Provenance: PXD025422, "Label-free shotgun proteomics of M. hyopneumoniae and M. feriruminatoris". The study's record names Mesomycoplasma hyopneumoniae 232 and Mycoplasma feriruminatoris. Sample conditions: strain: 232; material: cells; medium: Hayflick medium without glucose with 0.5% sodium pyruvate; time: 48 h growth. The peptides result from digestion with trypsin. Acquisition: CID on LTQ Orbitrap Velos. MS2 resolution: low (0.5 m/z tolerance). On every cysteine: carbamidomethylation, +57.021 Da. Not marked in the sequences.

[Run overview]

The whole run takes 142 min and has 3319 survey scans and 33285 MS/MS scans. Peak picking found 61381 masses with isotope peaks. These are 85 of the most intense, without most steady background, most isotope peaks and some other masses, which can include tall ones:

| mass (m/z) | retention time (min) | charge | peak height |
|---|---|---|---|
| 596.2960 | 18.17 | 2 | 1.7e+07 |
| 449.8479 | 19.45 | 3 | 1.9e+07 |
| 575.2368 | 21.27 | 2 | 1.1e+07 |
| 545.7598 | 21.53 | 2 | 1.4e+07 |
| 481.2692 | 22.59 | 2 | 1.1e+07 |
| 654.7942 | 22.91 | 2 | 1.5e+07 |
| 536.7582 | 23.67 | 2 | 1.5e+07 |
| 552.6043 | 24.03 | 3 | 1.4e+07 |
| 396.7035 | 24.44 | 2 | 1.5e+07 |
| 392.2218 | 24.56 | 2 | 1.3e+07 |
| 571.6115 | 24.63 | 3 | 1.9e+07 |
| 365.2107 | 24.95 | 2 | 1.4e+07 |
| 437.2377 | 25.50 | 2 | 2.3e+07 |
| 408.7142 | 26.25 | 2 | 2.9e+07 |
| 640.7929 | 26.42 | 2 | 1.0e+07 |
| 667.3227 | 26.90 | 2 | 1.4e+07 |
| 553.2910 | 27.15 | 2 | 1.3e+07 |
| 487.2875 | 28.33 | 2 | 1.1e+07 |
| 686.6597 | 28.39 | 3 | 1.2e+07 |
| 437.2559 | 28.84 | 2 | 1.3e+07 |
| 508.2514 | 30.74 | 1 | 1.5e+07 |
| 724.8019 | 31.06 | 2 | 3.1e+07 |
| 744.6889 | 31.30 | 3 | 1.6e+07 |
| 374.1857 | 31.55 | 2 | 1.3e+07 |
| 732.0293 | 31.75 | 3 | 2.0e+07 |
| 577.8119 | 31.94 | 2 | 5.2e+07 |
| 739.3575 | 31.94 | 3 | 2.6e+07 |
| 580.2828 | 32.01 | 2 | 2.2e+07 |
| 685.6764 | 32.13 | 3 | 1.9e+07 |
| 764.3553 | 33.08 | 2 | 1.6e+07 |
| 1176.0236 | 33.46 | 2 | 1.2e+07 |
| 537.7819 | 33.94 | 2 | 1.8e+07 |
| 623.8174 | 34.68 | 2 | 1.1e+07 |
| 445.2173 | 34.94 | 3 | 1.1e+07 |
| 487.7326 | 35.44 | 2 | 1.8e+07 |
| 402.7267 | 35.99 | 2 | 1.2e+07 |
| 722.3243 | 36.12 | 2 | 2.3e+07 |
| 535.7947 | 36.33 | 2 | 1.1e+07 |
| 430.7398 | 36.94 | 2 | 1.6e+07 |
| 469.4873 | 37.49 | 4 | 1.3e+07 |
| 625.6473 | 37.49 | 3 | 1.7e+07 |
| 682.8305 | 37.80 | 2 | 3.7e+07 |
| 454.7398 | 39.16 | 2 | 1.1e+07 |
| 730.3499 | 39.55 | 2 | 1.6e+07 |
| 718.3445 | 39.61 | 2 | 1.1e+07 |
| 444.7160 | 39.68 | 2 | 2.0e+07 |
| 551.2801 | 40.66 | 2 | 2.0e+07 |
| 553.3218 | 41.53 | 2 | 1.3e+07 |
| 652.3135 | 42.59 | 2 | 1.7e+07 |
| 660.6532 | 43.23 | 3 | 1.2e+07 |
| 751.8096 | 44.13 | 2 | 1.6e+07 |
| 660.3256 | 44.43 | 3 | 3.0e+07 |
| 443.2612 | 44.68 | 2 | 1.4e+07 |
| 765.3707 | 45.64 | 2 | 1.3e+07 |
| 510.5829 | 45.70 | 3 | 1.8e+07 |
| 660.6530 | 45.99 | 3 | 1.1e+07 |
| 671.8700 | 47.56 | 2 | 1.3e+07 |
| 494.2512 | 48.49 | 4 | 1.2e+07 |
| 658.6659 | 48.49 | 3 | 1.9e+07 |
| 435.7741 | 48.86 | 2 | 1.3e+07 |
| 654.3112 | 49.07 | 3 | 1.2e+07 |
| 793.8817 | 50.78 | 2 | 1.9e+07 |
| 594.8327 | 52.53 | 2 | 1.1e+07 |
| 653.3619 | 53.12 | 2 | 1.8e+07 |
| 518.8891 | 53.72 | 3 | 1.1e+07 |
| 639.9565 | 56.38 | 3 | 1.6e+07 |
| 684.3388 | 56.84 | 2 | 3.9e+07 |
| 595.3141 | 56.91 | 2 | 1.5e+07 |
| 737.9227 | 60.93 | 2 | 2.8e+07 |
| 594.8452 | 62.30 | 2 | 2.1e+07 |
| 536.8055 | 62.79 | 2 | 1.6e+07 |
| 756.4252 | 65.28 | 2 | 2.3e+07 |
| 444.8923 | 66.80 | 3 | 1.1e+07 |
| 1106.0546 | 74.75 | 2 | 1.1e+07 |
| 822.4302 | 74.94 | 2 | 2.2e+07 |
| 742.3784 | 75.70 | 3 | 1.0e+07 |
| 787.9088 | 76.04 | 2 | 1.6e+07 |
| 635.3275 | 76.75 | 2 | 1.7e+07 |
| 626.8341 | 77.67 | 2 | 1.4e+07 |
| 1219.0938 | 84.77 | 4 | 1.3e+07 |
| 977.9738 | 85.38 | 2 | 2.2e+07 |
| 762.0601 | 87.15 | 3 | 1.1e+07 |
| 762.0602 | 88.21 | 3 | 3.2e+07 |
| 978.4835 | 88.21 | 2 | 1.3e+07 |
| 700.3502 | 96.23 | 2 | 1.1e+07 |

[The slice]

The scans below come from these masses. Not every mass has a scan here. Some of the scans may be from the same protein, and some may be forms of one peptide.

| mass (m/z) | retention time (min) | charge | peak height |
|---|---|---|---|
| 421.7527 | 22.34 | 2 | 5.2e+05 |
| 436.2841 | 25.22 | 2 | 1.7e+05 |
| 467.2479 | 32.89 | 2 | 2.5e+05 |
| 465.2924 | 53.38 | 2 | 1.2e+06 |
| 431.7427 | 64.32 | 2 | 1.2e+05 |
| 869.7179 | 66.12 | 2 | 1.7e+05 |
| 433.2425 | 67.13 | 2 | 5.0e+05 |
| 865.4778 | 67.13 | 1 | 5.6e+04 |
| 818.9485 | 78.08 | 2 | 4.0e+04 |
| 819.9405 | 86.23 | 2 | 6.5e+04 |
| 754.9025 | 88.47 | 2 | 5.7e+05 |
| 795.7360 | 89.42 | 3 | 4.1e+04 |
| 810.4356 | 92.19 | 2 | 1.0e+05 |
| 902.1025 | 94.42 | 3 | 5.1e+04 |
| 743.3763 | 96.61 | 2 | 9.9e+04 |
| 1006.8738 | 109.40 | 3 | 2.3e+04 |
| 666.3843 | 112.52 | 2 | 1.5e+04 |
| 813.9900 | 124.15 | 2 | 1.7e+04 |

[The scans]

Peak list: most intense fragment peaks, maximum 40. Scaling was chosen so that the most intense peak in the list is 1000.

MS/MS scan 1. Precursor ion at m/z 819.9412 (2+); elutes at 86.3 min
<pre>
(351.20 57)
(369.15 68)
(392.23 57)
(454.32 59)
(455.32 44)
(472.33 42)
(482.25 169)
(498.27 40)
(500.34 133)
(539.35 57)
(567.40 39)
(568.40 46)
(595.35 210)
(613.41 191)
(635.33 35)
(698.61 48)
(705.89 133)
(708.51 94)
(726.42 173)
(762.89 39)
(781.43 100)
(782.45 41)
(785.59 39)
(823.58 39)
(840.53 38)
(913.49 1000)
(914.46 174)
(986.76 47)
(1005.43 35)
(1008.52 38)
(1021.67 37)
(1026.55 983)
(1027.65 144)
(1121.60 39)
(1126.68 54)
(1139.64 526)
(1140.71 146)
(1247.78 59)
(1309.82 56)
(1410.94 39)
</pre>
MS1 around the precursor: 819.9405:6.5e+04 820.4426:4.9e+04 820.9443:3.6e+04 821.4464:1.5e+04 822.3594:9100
Fragment matches:
m/z 392.23: y(4)
m/z 539.35: y(5)
m/z 913.49: y(8)
m/z 1026.55: y(9)
m/z 1139.64: y(10)
m/z 1309.82: y(12)
m/z 1410.94: y(13)
m/z 705.89: y(13)(2+)
m/z 500.34: b(5)
m/z 613.41: b(6)
m/z 726.42: b(7)
m/z 840.53: b(8)
m/z 1247.78: b(11)
m/z 781.43: y(7)-H2O
m/z 1008.52: y(9)-H2O
m/z 1121.60: y(10)-H2O
m/z 369.15: b(4)-H2O
m/z 482.25: b(5)-H2O
m/z 595.35: b(6)-H2O
m/z 708.51: b(7)-H2O
m/z 823.58: b(8)-NH3
m/z 472.33: a(5)
m/z 914.46: y(8) isotope
m/z 1027.65: y(9) isotope
m/z 1140.71: y(10) isotope
Top hit: EVTGLIINPYFSGTK (secure)
Protein: Glycerol kinase (glpK, Q600T4, Mesomycoplasma hyopneumoniae)

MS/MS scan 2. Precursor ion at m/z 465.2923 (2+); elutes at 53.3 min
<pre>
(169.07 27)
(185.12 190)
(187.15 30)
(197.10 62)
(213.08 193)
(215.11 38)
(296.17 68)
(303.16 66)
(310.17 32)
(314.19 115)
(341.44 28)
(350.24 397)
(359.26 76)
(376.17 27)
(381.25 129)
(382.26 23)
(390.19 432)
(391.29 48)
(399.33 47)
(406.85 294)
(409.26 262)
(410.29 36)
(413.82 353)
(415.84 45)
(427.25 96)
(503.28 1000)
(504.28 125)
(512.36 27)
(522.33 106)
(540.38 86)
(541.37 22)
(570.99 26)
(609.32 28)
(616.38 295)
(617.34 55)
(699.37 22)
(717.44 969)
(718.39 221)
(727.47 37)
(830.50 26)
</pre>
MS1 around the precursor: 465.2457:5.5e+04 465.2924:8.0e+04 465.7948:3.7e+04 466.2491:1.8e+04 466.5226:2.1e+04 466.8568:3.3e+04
Fragment matches:
m/z 303.16: y(2)
m/z 390.19: y(3)
m/z 503.28: y(4)
m/z 616.38: y(5)
m/z 717.44: y(6)
m/z 359.26: y(6)(2+)
m/z 830.50: y(7)
m/z 415.84: y(7)(2+)
m/z 213.08: b(2)
m/z 314.19: b(3)
m/z 427.25: b(4)
m/z 540.38: b(5)
m/z 699.37: y(6)-H2O
m/z 350.24: y(6)-H2O(2+)
m/z 406.85: y(7)-H2O(2+)
m/z 296.17: b(3)-H2O
m/z 409.26: b(4)-H2O
m/z 522.33: b(5)-H2O
m/z 609.32: b(6)-H2O
m/z 185.12: a(2)
m/z 399.33: a(4)
m/z 512.36: a(5)
m/z 727.47: a(7)
m/z 391.29: y(3) isotope
m/z 504.28: y(4) isotope
m/z 541.37: b(5) isotope
m/z 617.34: y(5) isotope
m/z 718.39: y(6) isotope
Top hit: VLTIISQR (secure)
Protein: Large ribosomal subunit protein uL29 (rpl29, Q601K6, Mesomycoplasma hyopneumoniae)

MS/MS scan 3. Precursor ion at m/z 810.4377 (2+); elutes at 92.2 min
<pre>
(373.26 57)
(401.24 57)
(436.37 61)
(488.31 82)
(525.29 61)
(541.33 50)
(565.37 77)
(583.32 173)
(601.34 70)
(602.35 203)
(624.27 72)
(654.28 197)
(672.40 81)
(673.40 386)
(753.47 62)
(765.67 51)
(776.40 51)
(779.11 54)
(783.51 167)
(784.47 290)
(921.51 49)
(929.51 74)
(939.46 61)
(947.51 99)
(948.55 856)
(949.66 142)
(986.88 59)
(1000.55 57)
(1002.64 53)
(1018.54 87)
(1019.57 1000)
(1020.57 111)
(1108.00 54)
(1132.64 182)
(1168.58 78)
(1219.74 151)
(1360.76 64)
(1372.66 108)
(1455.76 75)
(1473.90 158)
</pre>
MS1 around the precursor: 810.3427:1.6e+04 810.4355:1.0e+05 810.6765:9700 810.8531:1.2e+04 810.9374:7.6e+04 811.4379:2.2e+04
Fragment matches:
m/z 602.35: y(5)
m/z 673.40: y(6)
m/z 948.55: y(8)
m/z 1019.57: y(9)
m/z 1132.64: y(10)
m/z 1219.74: y(11)
m/z 401.24: b(4)
m/z 601.34: b(6)
m/z 672.40: b(7)
m/z 947.51: b(9)
m/z 1018.54: b(10)
m/z 1360.76: b(13)
m/z 1473.90: b(14)
m/z 783.51: y(7)-H2O
m/z 784.47: y(7)-NH3
m/z 1002.64: y(9)-NH3
m/z 583.32: b(6)-H2O
m/z 654.28: b(7)-H2O
m/z 929.51: b(9)-H2O
m/z 1000.55: b(10)-H2O
m/z 1455.76: b(14)-H2O
m/z 488.31: y(4) or b(5)
m/z 949.66: y(8) isotope
m/z 1020.57: y(9) isotope
Top hit: ASLESIAFQANDLIK (secure)
Protein: Glycerol kinase (glpK, Q600T4, Mesomycoplasma hyopneumoniae)

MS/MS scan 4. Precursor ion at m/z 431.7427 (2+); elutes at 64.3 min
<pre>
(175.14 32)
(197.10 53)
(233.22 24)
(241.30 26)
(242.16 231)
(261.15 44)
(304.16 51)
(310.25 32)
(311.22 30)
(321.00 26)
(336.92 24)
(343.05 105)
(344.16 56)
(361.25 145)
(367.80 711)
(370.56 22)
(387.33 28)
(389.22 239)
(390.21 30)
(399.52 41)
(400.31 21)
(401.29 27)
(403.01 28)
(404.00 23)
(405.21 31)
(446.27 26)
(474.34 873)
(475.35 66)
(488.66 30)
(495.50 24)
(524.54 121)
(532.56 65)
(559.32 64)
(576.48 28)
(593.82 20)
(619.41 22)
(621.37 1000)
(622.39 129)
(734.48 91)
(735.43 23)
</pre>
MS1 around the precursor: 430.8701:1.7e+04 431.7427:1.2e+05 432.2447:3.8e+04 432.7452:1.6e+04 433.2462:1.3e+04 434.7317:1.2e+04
Fragment matches:
m/z 175.14: y(1)
m/z 304.16: y(2)
m/z 474.34: y(4)
m/z 621.37: y(5)
m/z 734.48: y(6)
m/z 367.80: y(6)(2+)
m/z 242.16: b(3)
m/z 389.22: b(4)
m/z 446.27: b(5)
m/z 559.32: b(6)
m/z 361.25: a(4)
m/z 390.21: b(4) isotope
m/z 475.35: y(4) isotope
m/z 622.39: y(5) isotope
m/z 735.43: y(6) isotope
Top hit: GAIFGLER (secure)
Protein: Glycerol kinase (glpK, Q600T4, Mesomycoplasma hyopneumoniae)

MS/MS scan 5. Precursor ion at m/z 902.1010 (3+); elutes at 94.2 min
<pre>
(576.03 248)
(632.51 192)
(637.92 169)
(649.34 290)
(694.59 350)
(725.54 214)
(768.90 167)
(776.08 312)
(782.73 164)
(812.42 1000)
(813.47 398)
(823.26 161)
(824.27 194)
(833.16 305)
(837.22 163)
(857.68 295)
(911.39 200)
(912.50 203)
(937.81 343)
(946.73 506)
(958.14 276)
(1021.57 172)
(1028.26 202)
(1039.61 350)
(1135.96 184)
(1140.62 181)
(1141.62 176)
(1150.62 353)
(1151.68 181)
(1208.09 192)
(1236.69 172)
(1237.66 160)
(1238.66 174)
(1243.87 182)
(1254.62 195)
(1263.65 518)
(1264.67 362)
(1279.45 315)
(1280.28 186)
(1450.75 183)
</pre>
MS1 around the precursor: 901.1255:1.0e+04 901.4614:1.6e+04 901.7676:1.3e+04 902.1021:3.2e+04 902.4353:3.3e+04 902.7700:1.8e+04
Fragment matches:
m/z 649.34: y(6)
m/z 812.42: y(7)
m/z 911.39: y(8)
m/z 1039.61: y(9)
m/z 1140.62: y(10)
m/z 1254.62: y(11)
m/z 1150.62: b(10)
m/z 576.03: b(10)(2+)
m/z 1263.65: b(11)
m/z 632.51: b(11)(2+)
m/z 725.54: b(12)(2+)
m/z 782.73: b(13)(2+)
m/z 833.16: b(14)(2+)
m/z 946.73: b(16)(2+)
m/z 1028.26: b(17)(2+)
m/z 1208.09: b(20)(2+)
m/z 1243.87: b(21)(2+)
m/z 1279.45: b(22)(2+)
m/z 1021.57: b(9) or y(9)-H2O
m/z 813.47: y(7) isotope
m/z 1151.68: b(10) isotope
m/z 1264.67: b(11) isotope
Top hit: SGWVEHDPIEIWNTQVYTMQAAK picked at isotope +1 (secure)
Protein: Glycerol kinase (glpK, Q600T4, Mesomycoplasma hyopneumoniae)

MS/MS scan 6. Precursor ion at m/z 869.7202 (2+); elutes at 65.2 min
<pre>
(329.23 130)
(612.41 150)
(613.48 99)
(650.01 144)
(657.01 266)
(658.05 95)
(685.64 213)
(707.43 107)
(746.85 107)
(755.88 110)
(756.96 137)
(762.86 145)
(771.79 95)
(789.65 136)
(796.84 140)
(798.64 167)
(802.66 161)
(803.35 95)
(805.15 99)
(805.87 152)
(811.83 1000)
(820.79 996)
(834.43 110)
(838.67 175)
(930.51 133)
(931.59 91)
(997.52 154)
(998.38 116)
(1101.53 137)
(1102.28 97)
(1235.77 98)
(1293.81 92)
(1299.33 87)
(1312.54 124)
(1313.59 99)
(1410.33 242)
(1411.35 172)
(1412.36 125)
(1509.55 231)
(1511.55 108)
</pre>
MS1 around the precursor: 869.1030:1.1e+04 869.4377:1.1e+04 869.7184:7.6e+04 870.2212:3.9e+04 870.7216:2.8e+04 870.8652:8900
Fragment matches: no ion series assigned
Top hit: no reliable match

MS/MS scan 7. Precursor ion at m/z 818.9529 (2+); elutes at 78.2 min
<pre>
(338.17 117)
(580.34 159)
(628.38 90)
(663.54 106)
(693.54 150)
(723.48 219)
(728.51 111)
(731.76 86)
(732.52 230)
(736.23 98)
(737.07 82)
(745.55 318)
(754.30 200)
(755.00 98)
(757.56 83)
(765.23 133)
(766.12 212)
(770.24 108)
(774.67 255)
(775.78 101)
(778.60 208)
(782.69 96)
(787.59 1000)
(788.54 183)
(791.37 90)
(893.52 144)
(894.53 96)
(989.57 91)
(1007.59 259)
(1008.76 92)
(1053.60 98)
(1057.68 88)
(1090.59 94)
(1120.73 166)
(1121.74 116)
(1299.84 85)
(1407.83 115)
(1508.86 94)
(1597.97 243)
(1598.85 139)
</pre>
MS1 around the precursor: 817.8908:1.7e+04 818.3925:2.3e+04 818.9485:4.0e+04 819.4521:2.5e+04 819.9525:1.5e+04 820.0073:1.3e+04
Fragment matches:
m/z 338.17: y(2)
m/z 580.34: y(4)
m/z 693.54: y(5)
m/z 893.52: y(7)
m/z 1007.59: y(8)
m/z 1120.73: y(9)
m/z 1407.83: y(12)
m/z 1508.86: y(13)
m/z 755.00: y(13)(2+)
m/z 1057.68: b(10)
m/z 1299.84: b(12)
m/z 989.57: y(8)-H2O
m/z 894.53: y(7) isotope
m/z 1008.76: y(8) isotope
m/z 1121.74: y(9) isotope
Top hit: KTASELNSLLLEYR (secure)
Protein: Large ribosomal subunit protein uL29 (rpl29, Q601K6, Mesomycoplasma hyopneumoniae)

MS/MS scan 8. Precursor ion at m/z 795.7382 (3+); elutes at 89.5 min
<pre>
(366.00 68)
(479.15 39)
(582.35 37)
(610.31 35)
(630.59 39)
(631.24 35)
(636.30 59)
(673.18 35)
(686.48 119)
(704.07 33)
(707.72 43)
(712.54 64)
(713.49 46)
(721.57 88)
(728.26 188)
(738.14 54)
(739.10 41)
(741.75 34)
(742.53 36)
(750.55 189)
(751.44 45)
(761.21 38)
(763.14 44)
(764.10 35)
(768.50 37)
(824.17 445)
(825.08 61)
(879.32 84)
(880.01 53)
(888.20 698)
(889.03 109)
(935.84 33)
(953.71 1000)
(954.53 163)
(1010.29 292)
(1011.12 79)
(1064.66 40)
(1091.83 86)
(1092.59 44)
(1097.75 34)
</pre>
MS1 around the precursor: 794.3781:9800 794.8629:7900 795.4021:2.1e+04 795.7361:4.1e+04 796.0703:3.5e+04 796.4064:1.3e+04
Fragment matches:
m/z 686.48: y(12)(2+)
m/z 750.55: y(13)(2+)
m/z 824.17: y(14)(2+)
m/z 888.20: y(15)(2+)
m/z 953.71: y(16)(2+)
m/z 1010.29: y(17)(2+)
m/z 1091.83: y(18)(2+)
m/z 728.26: y(18)(3+)
m/z 366.00: b(3)
m/z 479.15: b(4)
m/z 610.31: b(5)
m/z 738.14: b(6)
m/z 879.32: y(15)-H2O(2+) or y(15)-NH3(2+)
Top hit: SDYLMQFQSSISQVEIQRPK picked at isotope +1 (probable)
Protein: Glycerol kinase (glpK, Q600T4, Mesomycoplasma hyopneumoniae)

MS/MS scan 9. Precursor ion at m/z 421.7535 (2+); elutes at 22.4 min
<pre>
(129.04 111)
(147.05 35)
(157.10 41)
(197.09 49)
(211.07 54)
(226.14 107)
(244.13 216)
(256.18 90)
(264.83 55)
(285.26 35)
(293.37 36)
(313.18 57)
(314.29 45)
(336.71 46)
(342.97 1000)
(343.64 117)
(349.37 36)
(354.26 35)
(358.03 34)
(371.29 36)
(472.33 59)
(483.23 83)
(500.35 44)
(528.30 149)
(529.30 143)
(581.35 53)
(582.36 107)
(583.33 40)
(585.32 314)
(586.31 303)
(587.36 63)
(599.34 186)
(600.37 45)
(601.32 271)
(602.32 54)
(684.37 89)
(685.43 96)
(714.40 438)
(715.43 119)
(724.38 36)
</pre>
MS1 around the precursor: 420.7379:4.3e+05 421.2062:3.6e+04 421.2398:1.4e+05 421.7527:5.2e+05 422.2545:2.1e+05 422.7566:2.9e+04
Fragment matches:
m/z 147.05: y(1)
m/z 244.13: y(2)
m/z 601.32: y(5)
m/z 714.40: y(6)
m/z 371.29: b(3)
m/z 500.35: b(4)
m/z 599.34: b(5)
m/z 129.04: y(1)-H2O
m/z 226.14: y(2)-H2O
m/z 354.26: b(3)-NH3
m/z 483.23: b(4)-NH3
m/z 581.35: b(5)-H2O
m/z 582.36: b(5)-NH3
m/z 600.37: b(5) isotope
m/z 602.32: y(5) isotope
m/z 715.43: y(6) isotope
Top hit: KLEEVPK (secure)
Protein: Large ribosomal subunit protein uL29 (rpl29, Q601K6, Mesomycoplasma hyopneumoniae)

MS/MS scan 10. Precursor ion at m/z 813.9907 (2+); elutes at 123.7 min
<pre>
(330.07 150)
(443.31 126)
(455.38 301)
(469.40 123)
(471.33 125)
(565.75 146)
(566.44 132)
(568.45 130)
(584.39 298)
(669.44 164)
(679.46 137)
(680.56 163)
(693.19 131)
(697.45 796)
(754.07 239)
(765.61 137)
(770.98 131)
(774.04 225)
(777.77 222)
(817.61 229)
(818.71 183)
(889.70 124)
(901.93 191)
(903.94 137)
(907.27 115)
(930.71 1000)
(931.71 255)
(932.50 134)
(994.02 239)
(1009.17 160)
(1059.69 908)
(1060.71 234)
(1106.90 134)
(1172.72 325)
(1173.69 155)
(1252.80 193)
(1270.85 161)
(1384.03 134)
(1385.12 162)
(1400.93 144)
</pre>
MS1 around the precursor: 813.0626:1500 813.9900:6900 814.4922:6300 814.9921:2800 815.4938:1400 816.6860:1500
Fragment matches:
m/z 817.61: y(7)
m/z 930.71: y(8)
m/z 1059.69: y(9)
m/z 1172.72: y(10)
m/z 1400.93: y(12)
m/z 455.38: b(4)
m/z 568.45: b(5)
m/z 697.45: b(6)
m/z 1270.85: b(11)
m/z 1384.03: b(12)
m/z 679.46: b(6)-H2O
m/z 889.70: b(8)-H2O
m/z 1252.80: b(11)-H2O
m/z 669.44: a(6)
m/z 931.71: y(8) isotope
m/z 1060.71: y(9) isotope
m/z 1173.69: y(10) isotope
Top hit: ILDLLEIPYSILPK (secure)
Protein: Glycerol kinase (glpK, Q600T4, Mesomycoplasma hyopneumoniae)

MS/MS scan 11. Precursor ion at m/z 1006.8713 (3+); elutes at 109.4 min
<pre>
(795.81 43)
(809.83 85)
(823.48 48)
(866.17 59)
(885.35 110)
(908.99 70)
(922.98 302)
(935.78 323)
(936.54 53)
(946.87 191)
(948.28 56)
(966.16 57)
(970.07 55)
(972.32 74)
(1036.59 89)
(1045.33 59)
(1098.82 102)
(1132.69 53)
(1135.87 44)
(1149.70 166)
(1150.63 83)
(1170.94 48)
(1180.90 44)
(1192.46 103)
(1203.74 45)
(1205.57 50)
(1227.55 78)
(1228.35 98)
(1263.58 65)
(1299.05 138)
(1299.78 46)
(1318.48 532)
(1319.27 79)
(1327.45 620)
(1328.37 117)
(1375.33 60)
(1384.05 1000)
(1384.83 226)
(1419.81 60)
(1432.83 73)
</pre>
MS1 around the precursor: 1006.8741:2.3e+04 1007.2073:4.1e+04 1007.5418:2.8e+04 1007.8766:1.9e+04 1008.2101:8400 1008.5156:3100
Fragment matches: no ion series assigned
Top hit: not identified

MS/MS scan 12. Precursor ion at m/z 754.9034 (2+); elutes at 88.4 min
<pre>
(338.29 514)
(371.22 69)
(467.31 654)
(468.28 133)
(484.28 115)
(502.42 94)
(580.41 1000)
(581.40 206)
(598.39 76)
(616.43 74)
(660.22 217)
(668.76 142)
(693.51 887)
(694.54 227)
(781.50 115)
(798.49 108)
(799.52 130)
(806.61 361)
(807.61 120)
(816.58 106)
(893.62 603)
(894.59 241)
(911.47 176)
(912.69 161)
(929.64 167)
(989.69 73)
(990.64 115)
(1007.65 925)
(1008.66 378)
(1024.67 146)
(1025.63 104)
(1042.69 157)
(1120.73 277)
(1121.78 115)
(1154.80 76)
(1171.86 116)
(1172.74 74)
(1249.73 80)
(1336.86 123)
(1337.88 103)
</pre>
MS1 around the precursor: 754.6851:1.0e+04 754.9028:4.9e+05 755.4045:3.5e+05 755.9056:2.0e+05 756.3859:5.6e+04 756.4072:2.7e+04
Relative to scan 7, this peptide measures about 128.10 Da lighter. The peaks in common include scan 7's y(2), y(4), y(5), y(7), y(8) and y(9). Shifted by that mass: that scan's b(10) to 929.64 (b(9) here), b(12) to 1171.86 (b(11) here).
Fragment matches:
m/z 338.29: y(2)
m/z 467.31: y(3)
m/z 580.41: y(4)
m/z 693.51: y(5)
m/z 806.61: y(6)
m/z 893.62: y(7)
m/z 1007.65: y(8)
m/z 1120.73: y(9)
m/z 1249.73: y(10)
m/z 1336.86: y(11)
m/z 502.42: b(5)
m/z 616.43: b(6)
m/z 816.58: b(8)
m/z 929.64: b(9)
m/z 1042.69: b(10)
m/z 1171.86: b(11)
m/z 989.69: y(8)-H2O
m/z 990.64: y(8)-NH3
m/z 371.22: b(4)-H2O
m/z 484.28: b(5)-H2O
m/z 598.39: b(6)-H2O
m/z 798.49: b(8)-H2O
m/z 799.52: b(8)-NH3
m/z 1024.67: b(10)-H2O
m/z 1154.80: b(11)-NH3
m/z 468.28: y(3) isotope
m/z 581.40: y(4) isotope
m/z 694.54: y(5) isotope
m/z 807.61: y(6) isotope
m/z 894.59: y(7) isotope
m/z 1008.66: y(8) isotope
m/z 1121.78: y(9) isotope
m/z 1172.74: b(11) isotope
m/z 1337.88: y(11) isotope
Top hit: TASELNSLLLEYR (secure)
Protein: Large ribosomal subunit protein uL29 (rpl29, Q601K6, Mesomycoplasma hyopneumoniae)

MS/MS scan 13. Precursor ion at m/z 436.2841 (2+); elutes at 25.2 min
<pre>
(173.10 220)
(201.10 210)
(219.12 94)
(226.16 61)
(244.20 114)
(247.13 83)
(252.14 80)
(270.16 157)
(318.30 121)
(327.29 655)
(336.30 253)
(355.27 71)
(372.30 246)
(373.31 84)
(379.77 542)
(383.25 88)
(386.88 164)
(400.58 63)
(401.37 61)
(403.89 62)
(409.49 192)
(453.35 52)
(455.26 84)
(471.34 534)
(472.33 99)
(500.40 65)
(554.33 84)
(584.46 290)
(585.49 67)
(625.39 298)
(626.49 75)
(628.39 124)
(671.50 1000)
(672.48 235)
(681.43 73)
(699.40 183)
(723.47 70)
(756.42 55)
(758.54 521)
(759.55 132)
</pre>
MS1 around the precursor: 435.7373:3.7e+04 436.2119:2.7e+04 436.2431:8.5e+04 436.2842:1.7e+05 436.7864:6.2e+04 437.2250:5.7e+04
Fragment matches:
m/z 244.20: y(2)
m/z 372.30: y(3)
m/z 471.34: y(4)
m/z 584.46: y(5)
m/z 671.50: y(6)
m/z 336.30: y(6)(2+)
m/z 758.54: y(7)
m/z 379.77: y(7)(2+)
m/z 201.10: b(2)
m/z 500.40: b(5)
m/z 628.39: b(6)
m/z 226.16: y(2)-H2O
m/z 355.27: y(3)-NH3
m/z 453.35: y(4)-H2O
m/z 327.29: y(6)-H2O(2+)
m/z 270.16: b(3)-H2O
m/z 383.25: b(4)-H2O
m/z 173.10: a(2)
m/z 373.31: y(3) isotope
m/z 472.33: y(4) isotope
m/z 585.49: y(5) isotope
m/z 672.48: y(6) isotope
m/z 759.55: y(7) isotope
Top hit: ISSLVKPK (secure)
Protein: Large ribosomal subunit protein uL29 (rpl29, Q601K6, Mesomycoplasma hyopneumoniae)

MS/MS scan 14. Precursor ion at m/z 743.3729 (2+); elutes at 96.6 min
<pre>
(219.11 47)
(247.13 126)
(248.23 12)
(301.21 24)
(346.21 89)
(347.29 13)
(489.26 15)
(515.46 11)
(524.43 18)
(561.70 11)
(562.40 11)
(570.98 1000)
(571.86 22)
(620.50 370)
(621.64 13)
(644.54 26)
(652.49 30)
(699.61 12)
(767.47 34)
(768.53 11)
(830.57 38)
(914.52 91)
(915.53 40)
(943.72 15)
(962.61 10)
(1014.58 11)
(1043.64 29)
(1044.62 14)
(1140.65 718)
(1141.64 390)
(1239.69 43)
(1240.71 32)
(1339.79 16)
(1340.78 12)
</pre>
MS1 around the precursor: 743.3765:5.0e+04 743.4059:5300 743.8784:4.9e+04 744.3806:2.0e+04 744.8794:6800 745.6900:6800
Fragment matches:
m/z 524.43: y(4)
m/z 652.49: y(5)
m/z 767.47: y(6)
m/z 914.52: y(7)
m/z 1043.64: y(8)
m/z 1140.65: y(9)
m/z 570.98: y(9)(2+)
m/z 1239.69: y(10)
m/z 620.50: y(10)(2+)
m/z 247.13: b(2)
m/z 346.21: b(3)
m/z 962.61: b(8)
m/z 1339.79: b(11)
m/z 219.11: a(2)
m/z 768.53: y(6) isotope
m/z 915.53: y(7) isotope
m/z 1044.62: y(8) isotope
m/z 1141.64: y(9) isotope
m/z 1340.78: b(11) isotope
Top hit: VFVPEFDQFMVK (secure)
Protein: Glycerol kinase (glpK, Q600T4, Mesomycoplasma hyopneumoniae)

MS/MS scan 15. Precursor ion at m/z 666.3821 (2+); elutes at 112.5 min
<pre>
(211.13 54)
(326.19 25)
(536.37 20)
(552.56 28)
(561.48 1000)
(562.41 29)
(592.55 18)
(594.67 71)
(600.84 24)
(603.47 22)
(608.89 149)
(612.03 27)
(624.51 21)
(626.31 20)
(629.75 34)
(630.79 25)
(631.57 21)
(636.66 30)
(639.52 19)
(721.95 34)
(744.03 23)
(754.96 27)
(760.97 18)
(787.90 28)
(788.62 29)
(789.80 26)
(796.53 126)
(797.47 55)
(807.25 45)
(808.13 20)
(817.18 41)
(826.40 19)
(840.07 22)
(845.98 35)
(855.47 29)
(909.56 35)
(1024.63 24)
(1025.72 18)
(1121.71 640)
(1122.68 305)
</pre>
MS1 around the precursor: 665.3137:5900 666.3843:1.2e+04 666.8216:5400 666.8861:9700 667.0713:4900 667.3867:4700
Fragment matches: no ion series assigned
Top hit: none found

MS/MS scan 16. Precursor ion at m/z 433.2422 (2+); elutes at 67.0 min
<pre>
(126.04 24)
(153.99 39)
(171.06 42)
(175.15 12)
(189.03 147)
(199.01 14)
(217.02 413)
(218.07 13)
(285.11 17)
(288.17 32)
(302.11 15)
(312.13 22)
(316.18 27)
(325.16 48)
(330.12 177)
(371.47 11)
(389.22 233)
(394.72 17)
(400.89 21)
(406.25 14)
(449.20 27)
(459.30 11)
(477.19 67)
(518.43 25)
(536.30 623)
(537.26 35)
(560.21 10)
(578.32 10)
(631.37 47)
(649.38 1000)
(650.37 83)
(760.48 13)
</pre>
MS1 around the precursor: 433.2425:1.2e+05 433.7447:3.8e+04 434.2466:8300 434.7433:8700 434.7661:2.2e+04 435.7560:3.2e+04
Fragment matches:
m/z 288.17: y(2)
m/z 389.22: y(3)
m/z 536.30: y(4)
m/z 649.38: y(5)
m/z 325.16: y(5)(2+)
m/z 217.02: b(2)
m/z 330.12: b(3)
m/z 477.19: b(4)
m/z 631.37: y(5)-H2O
m/z 316.18: y(5)-H2O(2+)
m/z 199.01: b(2)-H2O
m/z 312.13: b(3)-H2O
m/z 560.21: b(5)-H2O
m/z 189.03: a(2)
m/z 302.11: a(3)
m/z 449.20: a(4)
m/z 537.26: y(4) isotope
m/z 650.37: y(5) isotope
Top hit: SELFTLR (secure)
Protein: Large ribosomal subunit protein uL29 (rpl29, Q601K6, Mesomycoplasma hyopneumoniae)

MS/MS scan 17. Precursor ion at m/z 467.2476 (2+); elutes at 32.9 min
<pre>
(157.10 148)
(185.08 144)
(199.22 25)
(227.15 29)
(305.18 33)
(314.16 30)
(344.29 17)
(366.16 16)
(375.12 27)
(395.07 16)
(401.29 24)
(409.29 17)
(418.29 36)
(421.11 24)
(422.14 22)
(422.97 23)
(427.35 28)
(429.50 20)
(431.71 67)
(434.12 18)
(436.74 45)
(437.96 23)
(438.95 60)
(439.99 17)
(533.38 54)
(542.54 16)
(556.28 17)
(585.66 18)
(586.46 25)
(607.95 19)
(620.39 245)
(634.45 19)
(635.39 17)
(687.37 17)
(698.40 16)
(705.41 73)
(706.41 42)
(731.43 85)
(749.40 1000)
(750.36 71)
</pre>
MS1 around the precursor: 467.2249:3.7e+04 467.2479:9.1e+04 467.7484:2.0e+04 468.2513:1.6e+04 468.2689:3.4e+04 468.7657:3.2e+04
Fragment matches:
m/z 305.18: y(3)
m/z 418.29: y(4)
m/z 533.38: y(5)
m/z 620.39: y(6)
m/z 749.40: y(7)
m/z 431.71: y(8)(2+)
m/z 185.08: b(2)
m/z 314.16: b(3)
m/z 731.43: y(7)-H2O
m/z 157.10: a(2)
m/z 750.36: y(7) isotope
Top hit: AIESDLGTK (secure)
Protein: Glycerol kinase (glpK, Q600T4, Mesomycoplasma hyopneumoniae)

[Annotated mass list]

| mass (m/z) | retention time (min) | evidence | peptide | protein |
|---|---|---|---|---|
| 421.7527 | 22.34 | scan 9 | KLEEVPK | rpl29 |
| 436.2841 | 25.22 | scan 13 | ISSLVKPK | rpl29 |
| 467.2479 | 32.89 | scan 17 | AIESDLGTK | glpK |
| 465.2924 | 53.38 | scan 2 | VLTIISQR | rpl29 |
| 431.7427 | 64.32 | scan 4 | GAIFGLER | glpK |
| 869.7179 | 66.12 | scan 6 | not assigned | - |
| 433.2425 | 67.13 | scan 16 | SELFTLR | rpl29 |
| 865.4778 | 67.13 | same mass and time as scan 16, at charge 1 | SELFTLR | rpl29 |
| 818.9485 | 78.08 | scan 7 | KTASELNSLLLEYR | rpl29 |
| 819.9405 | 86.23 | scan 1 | EVTGLIINPYFSGTK | glpK |
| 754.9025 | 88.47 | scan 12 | TASELNSLLLEYR | rpl29 |
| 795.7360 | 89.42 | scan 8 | SDYLMQFQSSISQVEIQRPK picked at isotope +1 | glpK |
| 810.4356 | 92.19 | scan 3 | ASLESIAFQANDLIK | glpK |
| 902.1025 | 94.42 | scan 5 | SGWVEHDPIEIWNTQVYTMQAAK picked at isotope +1 | glpK |
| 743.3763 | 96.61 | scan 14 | VFVPEFDQFMVK | glpK |
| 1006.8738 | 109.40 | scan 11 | not assigned | - |
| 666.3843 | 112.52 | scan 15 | not assigned | - |
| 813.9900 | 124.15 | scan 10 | ILDLLEIPYSILPK | glpK |

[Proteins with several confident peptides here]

- Scans 1, 3, 4, 5, 8, 10, 14 and 17: 8 peptides of Glycerol kinase (glpK, Q600T4, Mesomycoplasma hyopneumoniae). These scans cover residues 46-68, 130-144, 207-220, 371-378, 388-411, 424-443 and 478-489 of its 510 residues.
- Scans 2, 7, 9, 12, 13 and 16: 6 peptides of Large ribosomal subunit protein uL29 (rpl29, Q601K6, Mesomycoplasma hyopneumoniae). These scans cover residues 9-29, 53-67 and 81-88 of its 121 residues.